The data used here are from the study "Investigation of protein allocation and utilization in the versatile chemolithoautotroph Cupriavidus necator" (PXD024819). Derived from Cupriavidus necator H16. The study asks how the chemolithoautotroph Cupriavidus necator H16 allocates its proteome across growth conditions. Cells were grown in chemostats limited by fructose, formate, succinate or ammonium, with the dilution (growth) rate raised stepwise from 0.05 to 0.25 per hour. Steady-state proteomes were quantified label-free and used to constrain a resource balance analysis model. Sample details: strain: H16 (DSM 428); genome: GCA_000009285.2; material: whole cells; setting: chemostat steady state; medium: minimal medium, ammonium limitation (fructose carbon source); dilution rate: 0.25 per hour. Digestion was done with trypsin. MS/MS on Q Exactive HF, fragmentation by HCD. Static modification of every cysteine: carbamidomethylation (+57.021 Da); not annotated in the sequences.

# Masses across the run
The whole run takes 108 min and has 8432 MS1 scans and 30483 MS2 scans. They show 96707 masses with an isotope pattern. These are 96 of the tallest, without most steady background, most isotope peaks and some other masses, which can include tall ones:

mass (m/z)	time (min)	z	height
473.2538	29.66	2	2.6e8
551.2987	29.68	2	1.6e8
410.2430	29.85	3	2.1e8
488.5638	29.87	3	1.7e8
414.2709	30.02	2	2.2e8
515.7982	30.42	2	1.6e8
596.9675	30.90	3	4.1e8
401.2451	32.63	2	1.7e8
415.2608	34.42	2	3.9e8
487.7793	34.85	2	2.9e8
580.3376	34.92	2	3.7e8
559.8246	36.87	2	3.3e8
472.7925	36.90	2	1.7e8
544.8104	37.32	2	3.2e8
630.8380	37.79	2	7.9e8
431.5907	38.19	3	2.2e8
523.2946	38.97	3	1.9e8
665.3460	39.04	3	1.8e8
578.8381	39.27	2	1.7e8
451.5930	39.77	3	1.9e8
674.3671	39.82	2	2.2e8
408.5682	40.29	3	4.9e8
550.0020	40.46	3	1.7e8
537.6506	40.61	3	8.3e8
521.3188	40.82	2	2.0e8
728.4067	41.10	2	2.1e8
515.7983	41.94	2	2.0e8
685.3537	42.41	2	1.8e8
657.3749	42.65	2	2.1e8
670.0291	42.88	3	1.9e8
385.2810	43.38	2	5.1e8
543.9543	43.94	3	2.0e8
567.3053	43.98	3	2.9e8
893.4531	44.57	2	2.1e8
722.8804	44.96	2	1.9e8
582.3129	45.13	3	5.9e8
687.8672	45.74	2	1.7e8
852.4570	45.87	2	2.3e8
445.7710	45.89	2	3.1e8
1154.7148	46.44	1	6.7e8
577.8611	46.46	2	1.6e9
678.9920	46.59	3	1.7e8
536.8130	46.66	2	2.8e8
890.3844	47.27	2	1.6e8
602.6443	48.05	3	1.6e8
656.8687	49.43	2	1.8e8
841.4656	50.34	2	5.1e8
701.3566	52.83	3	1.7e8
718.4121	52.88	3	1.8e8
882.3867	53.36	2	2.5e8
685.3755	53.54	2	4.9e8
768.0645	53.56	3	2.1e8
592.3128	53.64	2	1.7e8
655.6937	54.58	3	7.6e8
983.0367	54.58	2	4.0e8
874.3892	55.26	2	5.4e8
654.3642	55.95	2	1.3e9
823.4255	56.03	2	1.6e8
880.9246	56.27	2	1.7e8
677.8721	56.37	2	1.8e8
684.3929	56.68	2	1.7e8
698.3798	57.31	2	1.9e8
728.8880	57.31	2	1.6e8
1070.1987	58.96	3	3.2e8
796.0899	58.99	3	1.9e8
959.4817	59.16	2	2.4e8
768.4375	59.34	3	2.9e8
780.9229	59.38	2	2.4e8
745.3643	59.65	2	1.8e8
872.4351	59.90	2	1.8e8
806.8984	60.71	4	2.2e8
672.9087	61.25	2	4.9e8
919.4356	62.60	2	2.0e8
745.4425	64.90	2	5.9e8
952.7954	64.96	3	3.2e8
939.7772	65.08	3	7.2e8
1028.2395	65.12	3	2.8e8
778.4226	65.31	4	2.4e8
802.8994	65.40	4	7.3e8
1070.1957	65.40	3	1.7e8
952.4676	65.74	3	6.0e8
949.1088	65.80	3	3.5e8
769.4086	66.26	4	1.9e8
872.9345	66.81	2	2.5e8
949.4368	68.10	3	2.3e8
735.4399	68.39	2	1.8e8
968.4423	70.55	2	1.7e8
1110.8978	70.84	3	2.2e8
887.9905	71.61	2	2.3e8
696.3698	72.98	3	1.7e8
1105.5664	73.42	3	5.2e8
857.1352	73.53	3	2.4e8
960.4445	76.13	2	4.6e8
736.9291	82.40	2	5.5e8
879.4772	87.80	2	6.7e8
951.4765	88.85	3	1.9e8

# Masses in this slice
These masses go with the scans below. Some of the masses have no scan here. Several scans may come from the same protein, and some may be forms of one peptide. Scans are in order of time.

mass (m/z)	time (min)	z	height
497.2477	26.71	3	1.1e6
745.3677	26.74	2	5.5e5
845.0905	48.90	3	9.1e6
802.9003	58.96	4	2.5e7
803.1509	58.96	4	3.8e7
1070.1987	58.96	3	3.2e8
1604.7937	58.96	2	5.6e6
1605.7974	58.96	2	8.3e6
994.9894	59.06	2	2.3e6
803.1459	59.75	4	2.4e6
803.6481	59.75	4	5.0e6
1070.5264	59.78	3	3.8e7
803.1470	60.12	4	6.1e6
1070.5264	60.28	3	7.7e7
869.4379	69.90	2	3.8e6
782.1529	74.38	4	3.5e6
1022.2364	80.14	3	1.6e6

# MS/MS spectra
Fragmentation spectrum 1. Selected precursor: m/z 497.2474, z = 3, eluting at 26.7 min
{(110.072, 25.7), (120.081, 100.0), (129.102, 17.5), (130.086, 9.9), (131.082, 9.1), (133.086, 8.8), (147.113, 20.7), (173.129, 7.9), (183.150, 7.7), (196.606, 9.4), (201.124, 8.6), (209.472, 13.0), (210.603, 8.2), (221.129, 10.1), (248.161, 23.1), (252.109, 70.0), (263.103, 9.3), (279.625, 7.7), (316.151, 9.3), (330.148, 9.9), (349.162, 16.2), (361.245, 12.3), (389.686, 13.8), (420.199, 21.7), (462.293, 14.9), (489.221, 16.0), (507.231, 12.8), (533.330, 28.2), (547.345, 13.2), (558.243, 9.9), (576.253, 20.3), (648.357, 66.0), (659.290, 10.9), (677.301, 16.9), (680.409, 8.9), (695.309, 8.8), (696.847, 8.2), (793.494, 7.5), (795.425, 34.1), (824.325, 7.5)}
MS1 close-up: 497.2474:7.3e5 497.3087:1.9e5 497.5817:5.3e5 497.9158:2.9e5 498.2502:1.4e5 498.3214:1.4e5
Peak identities: 147.113 (y1) | 248.161 (y2) | 361.245 (y3) | 462.293 (y4) | 533.330 (y5) | 648.357 (y6) | 795.425 (y7) | 252.109 (b2) | 349.162 (b3) | 420.199 (b4) | 210.603 (b4 2+) | 507.231 (b5) | 695.309 (b7) | 129.102 (y1-H2O) | 130.086 (y1-NH3) | 489.221 (b5-H2O) | 576.253 (b6-H2O) | 677.301 (b7-H2O) | 263.103 (internal FD) | 110.072 (immonium H) | 120.081 (immonium F)
Matches:
  HNPASSTFDATLTK	0.99
Protein: Glyceraldehyde-3-phosphate dehydrogenase, chromosomal (cbbGC, P50321) (or a close relative)

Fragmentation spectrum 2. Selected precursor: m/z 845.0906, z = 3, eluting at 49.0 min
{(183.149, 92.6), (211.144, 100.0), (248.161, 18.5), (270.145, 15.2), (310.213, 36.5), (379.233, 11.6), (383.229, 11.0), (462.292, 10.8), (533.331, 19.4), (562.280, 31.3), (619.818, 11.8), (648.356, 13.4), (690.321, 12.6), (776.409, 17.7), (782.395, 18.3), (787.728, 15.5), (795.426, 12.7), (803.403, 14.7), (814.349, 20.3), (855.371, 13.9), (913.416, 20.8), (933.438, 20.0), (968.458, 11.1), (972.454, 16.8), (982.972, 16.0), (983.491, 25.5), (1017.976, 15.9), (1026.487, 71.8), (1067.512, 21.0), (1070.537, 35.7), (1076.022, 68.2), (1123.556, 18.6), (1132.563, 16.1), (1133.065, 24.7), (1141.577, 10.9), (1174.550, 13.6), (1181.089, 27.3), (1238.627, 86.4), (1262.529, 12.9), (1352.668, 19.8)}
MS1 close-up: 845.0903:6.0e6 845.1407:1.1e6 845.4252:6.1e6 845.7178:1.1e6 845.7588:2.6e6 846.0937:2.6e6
Relative to scan 1, the neutral mass is about 1043.53 Da heavier. Shared peaks include scan 1's y2, y4, y5, y6 and y7.
Peak identities: 248.161 (y2) | 462.292 (y4) | 533.331 (y5) | 648.356 (y6) | 795.426 (y7) | 1070.537 (y10) | 1141.577 (y11) | 1238.627 (y12) | 619.818 (y12 2+) | 1352.668 (y13) | 933.438 (y17 2+) | 982.972 (y18 2+) | 1026.487 (y19 2+) | 1076.022 (y20 2+) | 1132.563 (y21 2+) | 1181.089 (y22 2+) | 787.728 (y22 3+) | 270.145 (b3) | 383.229 (b4) | 1123.556 (y11-H2O) | 562.280 (y11-H2O 2+) | 1017.976 (y19-NH3 2+) | 1067.512 (y20-NH3 2+) | 183.149 (internal PL-CO) | 211.144 (internal PL) | 310.213 (internal PLV) | 1133.065 (y21 2+ M+1)
Matches:
  TAPLVSVDFNHNPASSTFDATLTK	0.99
Protein: Glyceraldehyde-3-phosphate dehydrogenase, chromosomal (cbbGC, P50321) (or a close relative)

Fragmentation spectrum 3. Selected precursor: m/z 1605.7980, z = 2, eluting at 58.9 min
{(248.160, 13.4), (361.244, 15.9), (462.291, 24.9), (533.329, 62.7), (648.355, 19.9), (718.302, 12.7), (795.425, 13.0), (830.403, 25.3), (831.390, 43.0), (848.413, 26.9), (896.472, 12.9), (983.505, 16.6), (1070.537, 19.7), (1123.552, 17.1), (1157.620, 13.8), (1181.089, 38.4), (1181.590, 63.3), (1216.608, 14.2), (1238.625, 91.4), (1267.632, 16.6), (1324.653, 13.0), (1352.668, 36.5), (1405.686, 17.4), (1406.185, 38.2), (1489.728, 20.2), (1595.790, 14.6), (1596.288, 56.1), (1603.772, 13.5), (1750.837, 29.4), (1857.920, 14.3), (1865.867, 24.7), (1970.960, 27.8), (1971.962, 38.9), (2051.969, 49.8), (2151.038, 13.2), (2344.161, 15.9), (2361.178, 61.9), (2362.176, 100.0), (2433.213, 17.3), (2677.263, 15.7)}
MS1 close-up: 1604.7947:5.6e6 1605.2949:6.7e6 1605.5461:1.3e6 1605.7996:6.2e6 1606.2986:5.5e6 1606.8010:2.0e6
Peak identities: 248.160 (y2) | 361.244 (y3) | 462.291 (y4) | 533.329 (y5) | 648.355 (y6) | 795.425 (y7) | 896.472 (y8) | 983.505 (y9) | 1070.537 (y10) | 1238.625 (y12) | 1352.668 (y13) | 1489.728 (y14) | 1603.772 (y15) | 1750.837 (y16) | 1865.867 (y17) | 2051.969 (y19) | 2151.038 (y20) | 2361.178 (y22) | 1181.089 (y22 2+) | 1216.608 (y23 2+) | 1405.686 (y26 2+) | 848.413 (b8) | 1157.620 (b11) | 1970.960 (b18) | 2344.161 (y22-NH3) | 830.403 (b8-H2O) | 831.390 (b8-NH3) | 1595.790 (prec-H2O 2+) | 1596.288 (prec-NH3 2+) | 1181.590 (y22 2+ M+1) | 1406.185 (y26 2+ M+1) | 1971.962 (b18 M+1) | 2362.176 (y22 M+1)
Matches:
  GILDYNTAPLVSVDFNHNPASSTFDATLTK picked at isotope +2	0.99
Protein: Glyceraldehyde-3-phosphate dehydrogenase, chromosomal (cbbGC, P50321) (or a close relative)

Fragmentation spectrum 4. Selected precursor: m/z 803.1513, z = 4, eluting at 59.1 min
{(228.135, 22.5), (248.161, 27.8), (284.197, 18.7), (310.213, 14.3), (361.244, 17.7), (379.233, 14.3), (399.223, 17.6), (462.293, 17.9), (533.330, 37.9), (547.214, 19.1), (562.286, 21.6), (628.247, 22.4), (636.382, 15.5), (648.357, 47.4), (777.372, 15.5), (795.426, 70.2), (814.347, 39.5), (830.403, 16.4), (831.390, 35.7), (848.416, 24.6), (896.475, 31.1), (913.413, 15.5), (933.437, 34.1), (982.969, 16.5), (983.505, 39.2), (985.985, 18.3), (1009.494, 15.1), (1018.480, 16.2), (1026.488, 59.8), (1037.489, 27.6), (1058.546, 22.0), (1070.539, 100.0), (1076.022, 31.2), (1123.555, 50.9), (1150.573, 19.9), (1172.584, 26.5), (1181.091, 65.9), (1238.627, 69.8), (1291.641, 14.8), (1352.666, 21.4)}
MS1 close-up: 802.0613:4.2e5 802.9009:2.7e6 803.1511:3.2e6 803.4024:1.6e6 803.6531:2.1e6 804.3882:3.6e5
Peak identities: 248.161 (y2) | 361.244 (y3) | 462.293 (y4) | 533.330 (y5) | 648.357 (y6) | 795.426 (y7) | 896.475 (y8) | 983.505 (y9) | 1070.539 (y10) | 1238.627 (y12) | 1352.666 (y13) | 933.437 (y17 2+) | 982.969 (y18 2+) | 1026.488 (y19 2+) | 1076.022 (y20 2+) | 1181.091 (y22 2+) | 284.197 (b3) | 399.223 (b4) | 562.286 (b5) | 777.372 (b7) | 848.416 (b8) | 1058.546 (b10) | 985.985 (b18 2+) | 1123.555 (y11-H2O) | 1172.584 (y22-NH3 2+) | 830.403 (b8-H2O) | 831.390 (b8-NH3) | 310.213 (internal PLV)
Matches:
  GILDYNTAPLVSVDFNHNPASSTFDATLTK picked at isotope +1	0.99
Protein: Glyceraldehyde-3-phosphate dehydrogenase, chromosomal (cbbGC, P50321) (or a close relative)

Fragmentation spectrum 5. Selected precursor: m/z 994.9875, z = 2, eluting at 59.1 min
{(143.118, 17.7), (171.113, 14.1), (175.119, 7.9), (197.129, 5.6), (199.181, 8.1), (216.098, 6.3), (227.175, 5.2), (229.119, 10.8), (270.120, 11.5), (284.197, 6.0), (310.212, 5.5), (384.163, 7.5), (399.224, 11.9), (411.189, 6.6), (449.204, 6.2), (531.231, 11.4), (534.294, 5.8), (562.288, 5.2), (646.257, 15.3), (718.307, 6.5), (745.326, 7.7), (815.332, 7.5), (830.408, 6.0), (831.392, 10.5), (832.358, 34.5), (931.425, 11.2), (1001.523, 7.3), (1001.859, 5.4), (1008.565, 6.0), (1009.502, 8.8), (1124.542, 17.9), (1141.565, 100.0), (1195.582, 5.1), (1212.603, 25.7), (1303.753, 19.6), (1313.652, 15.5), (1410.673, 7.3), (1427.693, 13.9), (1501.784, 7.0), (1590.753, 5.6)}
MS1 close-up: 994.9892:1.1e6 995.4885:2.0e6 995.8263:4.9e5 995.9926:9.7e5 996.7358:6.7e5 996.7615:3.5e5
Peak identities: 270.120 (y2) | 384.163 (y3) | 531.231 (y4) | 646.257 (y5) | 745.326 (y6) | 832.358 (y7) | 931.425 (y8) | 1141.565 (y10) | 1212.603 (y11) | 1313.652 (y12) | 1427.693 (y13) | 1590.753 (y14) | 171.113 (b2) | 284.197 (b3) | 399.224 (b4) | 562.288 (b5) | 815.332 (y7-NH3) | 1124.542 (y10-NH3) | 1195.582 (y11-NH3) | 1410.673 (y13-NH3) | 830.408 (b8-H2O) | 831.392 (b8-NH3) | 143.118 (a2) | 534.294 (a5) | 199.181 (internal IL-CO) | 216.098 (internal NT) | 227.175 (internal IL) | 229.119 (internal LD) | 310.212 (internal PLV) | 449.204 (internal SVDF)
Matches:
  GILDYNTAPLVSVDFNHN	0.99
Protein: Glyceraldehyde-3-phosphate dehydrogenase, chromosomal (cbbGC, P50321) (or a close relative)

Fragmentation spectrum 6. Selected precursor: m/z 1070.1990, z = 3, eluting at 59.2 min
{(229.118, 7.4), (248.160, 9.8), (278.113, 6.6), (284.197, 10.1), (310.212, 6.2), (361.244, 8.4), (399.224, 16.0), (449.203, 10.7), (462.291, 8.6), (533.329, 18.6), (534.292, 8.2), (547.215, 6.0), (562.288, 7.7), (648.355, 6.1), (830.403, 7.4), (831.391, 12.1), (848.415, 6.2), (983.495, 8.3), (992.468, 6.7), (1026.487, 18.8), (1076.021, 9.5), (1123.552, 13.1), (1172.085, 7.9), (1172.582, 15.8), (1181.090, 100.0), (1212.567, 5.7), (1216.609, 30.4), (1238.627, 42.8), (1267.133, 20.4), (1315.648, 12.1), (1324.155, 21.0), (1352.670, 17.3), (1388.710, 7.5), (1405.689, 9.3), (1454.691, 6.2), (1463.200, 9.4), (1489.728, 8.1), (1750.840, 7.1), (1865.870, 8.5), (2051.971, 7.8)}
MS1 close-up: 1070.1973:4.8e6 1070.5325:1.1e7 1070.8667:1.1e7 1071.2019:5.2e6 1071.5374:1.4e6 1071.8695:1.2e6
Against scan 2, this peptide measures about 675.33 Da heavier. Recurring here: scan 2's y4, y5, y6, y12, y13, y19 2+, y20 2+ and y22 2+.
Peak identities: 248.160 (y2) | 361.244 (y3) | 462.291 (y4) | 533.329 (y5) | 648.355 (y6) | 1238.627 (y12) | 1352.670 (y13) | 1489.728 (y14) | 1750.840 (y16) | 1865.870 (y17) | 2051.971 (y19) | 1026.487 (y19 2+) | 1076.021 (y20 2+) | 1181.090 (y22 2+) | 1216.609 (y23 2+) | 1267.133 (y24 2+) | 1324.155 (y25 2+) | 1405.689 (y26 2+) | 1463.200 (y27 2+) | 284.197 (b3) | 399.224 (b4) | 562.288 (b5) | 848.415 (b8) | 1172.085 (y22-H2O 2+) | 1172.582 (y22-NH3 2+) | 1315.648 (y25-NH3 2+) | 1454.691 (y27-NH3 2+) | 830.403 (b8-H2O) | 831.391 (b8-NH3) | 534.292 (a5) | 229.118 (internal LD) | 278.113 (internal YN) | 310.212 (internal PLV) | 449.203 (internal SVDF)
Matches:
  GILDYNTAPLVSVDFNHNPASSTFDATLTK	0.99
Protein: Glyceraldehyde-3-phosphate dehydrogenase, chromosomal (cbbGC, P50321) (or a close relative)

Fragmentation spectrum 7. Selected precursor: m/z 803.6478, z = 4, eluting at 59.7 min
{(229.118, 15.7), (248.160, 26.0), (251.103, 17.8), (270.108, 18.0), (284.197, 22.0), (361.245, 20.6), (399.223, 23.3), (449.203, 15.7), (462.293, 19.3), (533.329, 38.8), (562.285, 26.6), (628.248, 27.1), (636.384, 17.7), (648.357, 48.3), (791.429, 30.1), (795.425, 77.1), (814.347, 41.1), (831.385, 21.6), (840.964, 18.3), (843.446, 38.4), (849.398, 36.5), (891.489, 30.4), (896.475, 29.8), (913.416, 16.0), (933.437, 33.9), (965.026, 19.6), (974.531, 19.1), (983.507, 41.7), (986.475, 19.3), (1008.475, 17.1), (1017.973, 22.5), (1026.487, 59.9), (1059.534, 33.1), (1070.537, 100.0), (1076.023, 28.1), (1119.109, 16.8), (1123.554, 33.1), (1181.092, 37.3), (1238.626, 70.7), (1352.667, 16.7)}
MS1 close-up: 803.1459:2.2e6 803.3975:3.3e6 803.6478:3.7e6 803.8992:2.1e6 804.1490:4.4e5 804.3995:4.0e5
Peak identities: 248.160 (y2) | 361.245 (y3) | 462.293 (y4) | 533.329 (y5) | 648.357 (y6) | 795.425 (y7) | 896.475 (y8) | 983.507 (y9) | 1070.537 (y10) | 1238.626 (y12) | 1352.667 (y13) | 933.437 (y17 2+) | 1026.487 (y19 2+) | 1076.023 (y20 2+) | 1181.092 (y22 2+) | 284.197 (b3) | 399.223 (b4) | 562.285 (b5) | 849.398 (b8) | 1059.534 (b10) | 986.475 (b18 2+) | 1123.554 (y11-H2O) | 1017.973 (y19-NH3 2+) | 831.385 (b8-H2O) | 229.118 (internal LD) | 449.203 (internal SVDF)
Matches:
  GILDYN(+0.98)TAPLVSVDFNHNPASSTFDATLTK picked at isotope +2	0.90
Protein: Glyceraldehyde-3-phosphate dehydrogenase, chromosomal (cbbGC, P50321) (or a close relative)

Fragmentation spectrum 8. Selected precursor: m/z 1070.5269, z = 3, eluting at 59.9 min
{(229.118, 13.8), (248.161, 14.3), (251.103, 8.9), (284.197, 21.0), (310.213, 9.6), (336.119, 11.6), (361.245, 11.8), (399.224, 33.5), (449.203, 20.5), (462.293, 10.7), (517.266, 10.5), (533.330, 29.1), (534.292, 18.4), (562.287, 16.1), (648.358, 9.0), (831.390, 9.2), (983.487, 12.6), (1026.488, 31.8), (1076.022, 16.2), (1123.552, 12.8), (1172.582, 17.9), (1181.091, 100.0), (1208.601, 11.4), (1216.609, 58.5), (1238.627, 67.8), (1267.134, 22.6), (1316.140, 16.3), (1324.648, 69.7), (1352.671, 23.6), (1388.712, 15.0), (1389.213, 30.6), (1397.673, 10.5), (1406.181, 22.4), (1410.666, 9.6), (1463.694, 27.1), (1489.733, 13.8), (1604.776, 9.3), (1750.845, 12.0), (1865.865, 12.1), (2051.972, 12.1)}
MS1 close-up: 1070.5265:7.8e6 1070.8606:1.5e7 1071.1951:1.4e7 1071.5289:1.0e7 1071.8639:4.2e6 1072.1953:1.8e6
Relative to scan 6, this peptide measures about 0.98 Da heavier. Recurring here: scan 6's y16, y17, y19, y19 2+, y20 2+, y22 2+, y23 2+ and y24 2+. Shifted by that mass, divided by the ion's charge: scan 6's y25 2+ to 1324.648, y26 2+ to 1406.181, y27 2+ to 1463.694.
Peak identities: 248.161 (y2) | 361.245 (y3) | 462.293 (y4) | 533.330 (y5) | 648.358 (y6) | 1238.627 (y12) | 1352.671 (y13) | 1489.733 (y14) | 1750.845 (y16) | 1865.865 (y17) | 2051.972 (y19) | 1026.488 (y19 2+) | 1076.022 (y20 2+) | 1181.091 (y22 2+) | 1216.609 (y23 2+) | 1267.134 (y24 2+) | 1324.648 (y25 2+) | 1406.181 (y26 2+) | 1463.694 (y27 2+) | 284.197 (b3) | 399.224 (b4) | 562.287 (b5) | 1172.582 (y22-NH3 2+) | 1316.140 (y25-NH3 2+) | 1397.673 (y26-NH3 2+) | 831.390 (b8-H2O) | 534.292 (a5) | 229.118 (internal LD) | 310.213 (internal PLV) | 449.203 (internal SVDF)
Matches:
  GILDYN(+0.98)TAPLVSVDFNHNPASSTFDATLTK	0.99
Protein: Glyceraldehyde-3-phosphate dehydrogenase, chromosomal (cbbGC, P50321) (or a close relative)

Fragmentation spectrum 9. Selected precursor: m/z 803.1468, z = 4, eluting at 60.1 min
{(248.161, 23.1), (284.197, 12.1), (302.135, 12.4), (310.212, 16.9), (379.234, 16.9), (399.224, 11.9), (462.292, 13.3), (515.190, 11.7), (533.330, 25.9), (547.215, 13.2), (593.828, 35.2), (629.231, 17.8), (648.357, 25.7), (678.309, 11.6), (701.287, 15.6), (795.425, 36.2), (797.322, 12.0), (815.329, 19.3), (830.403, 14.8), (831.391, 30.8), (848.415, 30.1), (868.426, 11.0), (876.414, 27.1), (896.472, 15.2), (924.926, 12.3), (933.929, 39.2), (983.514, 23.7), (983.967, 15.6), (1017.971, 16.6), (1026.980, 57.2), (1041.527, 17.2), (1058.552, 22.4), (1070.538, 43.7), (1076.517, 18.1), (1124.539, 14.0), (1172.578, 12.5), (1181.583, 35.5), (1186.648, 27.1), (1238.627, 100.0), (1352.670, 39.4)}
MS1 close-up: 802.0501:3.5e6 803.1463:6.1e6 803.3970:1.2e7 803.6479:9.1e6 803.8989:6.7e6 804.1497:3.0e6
Same neutral mass as scan 8, at another charge and at about the same time. A modification may sit on another residue here, which would move the fragments between the two sites. Shared peaks include scan 8's b3, b4, y2, y4, y5, y6, y12 and y13.
Peak identities: 248.161 (y2) | 462.292 (y4) | 533.330 (y5) | 648.357 (y6) | 795.425 (y7) | 896.472 (y8) | 983.514 (y9) | 1070.538 (y10) | 1238.627 (y12) | 1352.670 (y13) | 876.414 (y16 2+) | 933.929 (y17 2+) | 1026.980 (y19 2+) | 1076.517 (y20 2+) | 1181.583 (y22 2+) | 284.197 (b3) | 399.224 (b4) | 848.415 (b8) | 1058.552 (b10) | 1124.539 (y11-NH3) | 924.926 (y17-H2O 2+) | 1017.971 (y19-H2O 2+) | 1172.578 (y22-H2O 2+) | 830.403 (b8-H2O) | 831.391 (b8-NH3) | 1041.527 (b10-NH3) | 302.135 (internal SVD) | 310.212 (internal PLV) | 515.190 (internal DFN(+0.98)H)
Matches:
  GILDYNTAPLVSVDFN(+0.98)HNPASSTFDATLTK	0.65
  GILDYNTAPLVSVDFNHN(+0.98)PASSTFDATLTK	0.30
The site of the modification is ambiguous.
Protein: Glyceraldehyde-3-phosphate dehydrogenase, chromosomal (cbbGC, P50321) (or a close relative)

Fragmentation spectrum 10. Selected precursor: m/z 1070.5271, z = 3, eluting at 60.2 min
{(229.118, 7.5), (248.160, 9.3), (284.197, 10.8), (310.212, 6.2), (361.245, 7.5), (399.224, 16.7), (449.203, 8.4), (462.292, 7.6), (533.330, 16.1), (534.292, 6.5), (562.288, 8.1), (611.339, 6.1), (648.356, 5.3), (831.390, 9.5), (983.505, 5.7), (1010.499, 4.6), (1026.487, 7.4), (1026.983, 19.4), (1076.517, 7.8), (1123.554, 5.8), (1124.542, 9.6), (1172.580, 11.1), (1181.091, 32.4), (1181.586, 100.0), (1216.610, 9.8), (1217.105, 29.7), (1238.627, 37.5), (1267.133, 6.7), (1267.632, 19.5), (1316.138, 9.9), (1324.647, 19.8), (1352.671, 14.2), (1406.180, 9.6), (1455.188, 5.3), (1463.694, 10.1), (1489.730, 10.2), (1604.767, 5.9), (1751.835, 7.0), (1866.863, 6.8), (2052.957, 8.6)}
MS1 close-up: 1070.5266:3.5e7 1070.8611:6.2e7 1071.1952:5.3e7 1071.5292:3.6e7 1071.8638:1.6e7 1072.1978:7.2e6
Same precursor as scan 8 and at about the same time. A modification may sit on another residue here, which would move the fragments between the two sites. The peaks in common include that scan's y5, y6, y12, y13, y14, y25 2+, y26 2+ and y27 2+.
Peak identities: 248.160 (y2) | 361.245 (y3) | 462.292 (y4) | 533.330 (y5) | 648.356 (y6) | 983.505 (y9) | 1238.627 (y12) | 1352.671 (y13) | 1489.730 (y14) | 1604.767 (y15) | 1751.835 (y16) | 1866.863 (y17) | 2052.957 (y19) | 1026.983 (y19 2+) | 1076.517 (y20 2+) | 1181.586 (y22 2+) | 1217.105 (y23 2+) | 1267.632 (y24 2+) | 1324.647 (y25 2+) | 1406.180 (y26 2+) | 1463.694 (y27 2+) | 284.197 (b3) | 399.224 (b4) | 562.288 (b5) | 1123.554 (y11-H2O) | 1124.542 (y11-NH3) | 1172.580 (y22-H2O 2+) | 1316.138 (y25-NH3 2+) | 1455.188 (y27-NH3 2+) | 831.390 (b8-NH3) | 1026.487 (b19-NH3 2+) | 534.292 (a5) | 229.118 (internal LD) | 310.212 (internal PLV) | 449.203 (internal SVDF) | 611.339 (internal PLVSVD)
Matches:
  GILDYNTAPLVSVDFN(+0.98)HNPASSTFDATLTK	0.98
Protein: Glyceraldehyde-3-phosphate dehydrogenase, chromosomal (cbbGC, P50321) (or a close relative)

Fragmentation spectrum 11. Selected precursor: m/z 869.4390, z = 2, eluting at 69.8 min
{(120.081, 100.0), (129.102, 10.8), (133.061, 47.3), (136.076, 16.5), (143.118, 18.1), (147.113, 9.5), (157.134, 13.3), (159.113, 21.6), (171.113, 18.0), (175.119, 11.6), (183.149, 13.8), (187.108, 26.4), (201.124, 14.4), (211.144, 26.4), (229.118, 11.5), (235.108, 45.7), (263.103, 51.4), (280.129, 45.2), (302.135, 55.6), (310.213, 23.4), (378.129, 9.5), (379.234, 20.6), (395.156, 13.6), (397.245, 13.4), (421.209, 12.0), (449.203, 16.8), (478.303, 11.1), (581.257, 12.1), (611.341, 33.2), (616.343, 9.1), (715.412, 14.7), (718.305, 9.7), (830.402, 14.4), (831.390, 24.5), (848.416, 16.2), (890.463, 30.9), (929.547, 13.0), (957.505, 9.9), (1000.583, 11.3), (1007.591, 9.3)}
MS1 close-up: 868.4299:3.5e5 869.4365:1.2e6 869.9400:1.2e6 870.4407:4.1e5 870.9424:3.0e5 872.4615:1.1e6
Against scan 5, the neutral mass is about 251.10 Da lighter. The peaks in common include that scan's b2. Shifted by that mass: that scan's y3 to 133.061 (y1 here), y4 to 280.129 (y2 here), y5 to 395.156 (y3 here), y7 to 581.257 (y5 here), y10 to 890.463 (y8 here).
Peak identities: 133.061 (y1) | 280.129 (y2) | 395.156 (y3) | 581.257 (y5) | 890.463 (y8) | 171.113 (b2) | 848.416 (b8) | 263.103 (y2-NH3) | 378.129 (y3-NH3) | 830.402 (b8-H2O) | 831.390 (b8-NH3) | 143.118 (a2) | 159.113 (internal VS-CO) | 183.149 (internal PL-CO) | 187.108 (internal VS) | 201.124 (internal LD-CO) | 211.144 (internal PL) | 229.118 (internal LD) | 302.135 (internal SVD) | 310.213 (internal PLV) | 397.245 (internal PLVS) | 449.203 (internal SVDF) | 611.341 (internal PLVSVD) | 120.081 (immonium F) | 136.076 (immonium Y)
Matches:
  GILDYNTAPLVSVDFN	0.90
Protein: Glyceraldehyde-3-phosphate dehydrogenase, chromosomal (cbbGC, P50321) (or a close relative)

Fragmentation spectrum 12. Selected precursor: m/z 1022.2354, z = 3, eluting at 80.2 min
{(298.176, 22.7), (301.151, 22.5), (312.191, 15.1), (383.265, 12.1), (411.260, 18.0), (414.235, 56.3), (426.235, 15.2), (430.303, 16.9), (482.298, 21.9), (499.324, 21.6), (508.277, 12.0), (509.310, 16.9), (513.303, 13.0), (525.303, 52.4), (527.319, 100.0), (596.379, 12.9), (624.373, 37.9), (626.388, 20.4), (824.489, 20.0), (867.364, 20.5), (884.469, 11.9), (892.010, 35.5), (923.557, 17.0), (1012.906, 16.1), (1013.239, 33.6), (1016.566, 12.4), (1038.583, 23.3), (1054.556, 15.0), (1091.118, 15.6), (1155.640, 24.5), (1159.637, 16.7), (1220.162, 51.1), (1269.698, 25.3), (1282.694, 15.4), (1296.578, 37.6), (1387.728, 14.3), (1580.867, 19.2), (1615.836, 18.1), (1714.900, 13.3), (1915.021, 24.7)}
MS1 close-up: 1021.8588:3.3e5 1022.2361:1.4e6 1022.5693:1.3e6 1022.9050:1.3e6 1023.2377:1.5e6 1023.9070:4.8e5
Peak identities: 430.303 (y4) | 527.319 (y5) | 626.388 (y6) | 884.469 (y8) | 1282.694 (y12) | 1580.867 (y15) | 298.176 (b3) | 411.260 (b4) | 525.303 (b5) | 624.373 (b6) | 824.489 (b8) | 923.557 (b9) | 1038.583 (b10) | 892.010 (b17 2+) | 1091.118 (b21 2+) | 1155.640 (b22 2+) | 1220.162 (b23 2+) | 1269.698 (b24 2+) | 508.277 (b5-NH3) | 383.265 (a4) | 596.379 (a6) | 1016.566 (prec-NH3 3+) | 301.151 (internal NVS) | 312.191 (internal PTI) | 414.235 (internal INVS) | 426.235 (internal PTIN)
Matches:
  VPTINVSLVDLSFVAARPTTVEEVN(-17.03)GILK	0.85
Protein: Glyceraldehyde-3-phosphate dehydrogenase, chromosomal (cbbGC, P50321) (or a close relative)

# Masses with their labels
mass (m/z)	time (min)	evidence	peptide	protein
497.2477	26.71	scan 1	HNPASSTFDATLTK	cbbGC (or a close relative)
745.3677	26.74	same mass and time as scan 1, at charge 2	HNPASSTFDATLTK	cbbGC (or a close relative)
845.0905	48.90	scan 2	TAPLVSVDFNHNPASSTFDATLTK	cbbGC (or a close relative)
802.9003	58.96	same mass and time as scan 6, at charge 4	GILDYNTAPLVSVDFNHNPASSTFDATLTK	cbbGC (or a close relative)
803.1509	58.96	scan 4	GILDYNTAPLVSVDFNHNPASSTFDATLTK picked at isotope +1	cbbGC (or a close relative)
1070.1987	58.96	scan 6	GILDYNTAPLVSVDFNHNPASSTFDATLTK	cbbGC (or a close relative)
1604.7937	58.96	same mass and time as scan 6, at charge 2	GILDYNTAPLVSVDFNHNPASSTFDATLTK	cbbGC (or a close relative)
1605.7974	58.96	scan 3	GILDYNTAPLVSVDFNHNPASSTFDATLTK picked at isotope +2	cbbGC (or a close relative)
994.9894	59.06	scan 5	GILDYNTAPLVSVDFNHN	cbbGC (or a close relative)
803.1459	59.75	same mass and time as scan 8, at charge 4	GILDYN(+0.98)TAPLVSVDFNHNPASSTFDATLTK	cbbGC (or a close relative)
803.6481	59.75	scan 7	GILDYN(+0.98)TAPLVSVDFNHNPASSTFDATLTK picked at isotope +2	cbbGC (or a close relative)
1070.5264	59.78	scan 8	GILDYN(+0.98)TAPLVSVDFNHNPASSTFDATLTK	cbbGC (or a close relative)
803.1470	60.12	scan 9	GILDYNTAPLVSVDFN(+0.98)HNPASSTFDATLTK (site uncertain)	cbbGC (or a close relative)
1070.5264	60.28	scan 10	GILDYNTAPLVSVDFN(+0.98)HNPASSTFDATLTK	cbbGC (or a close relative)
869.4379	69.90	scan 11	GILDYNTAPLVSVDFN	cbbGC (or a close relative)
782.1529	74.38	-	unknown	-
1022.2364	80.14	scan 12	VPTINVSLVDLSFVAARPTTVEEVN(-17.03)GILK	cbbGC (or a close relative)

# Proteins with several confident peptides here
- Scans 1, 2, 3, 4, 5, 6, 7, 8, 9, 10, 11 and 12: 6 peptides of Glyceraldehyde-3-phosphate dehydrogenase, chromosomal (cbbGC, P50321). These scans cover residues 237-265 and 274-303 of its 336 residues. Each could also come from a close relative.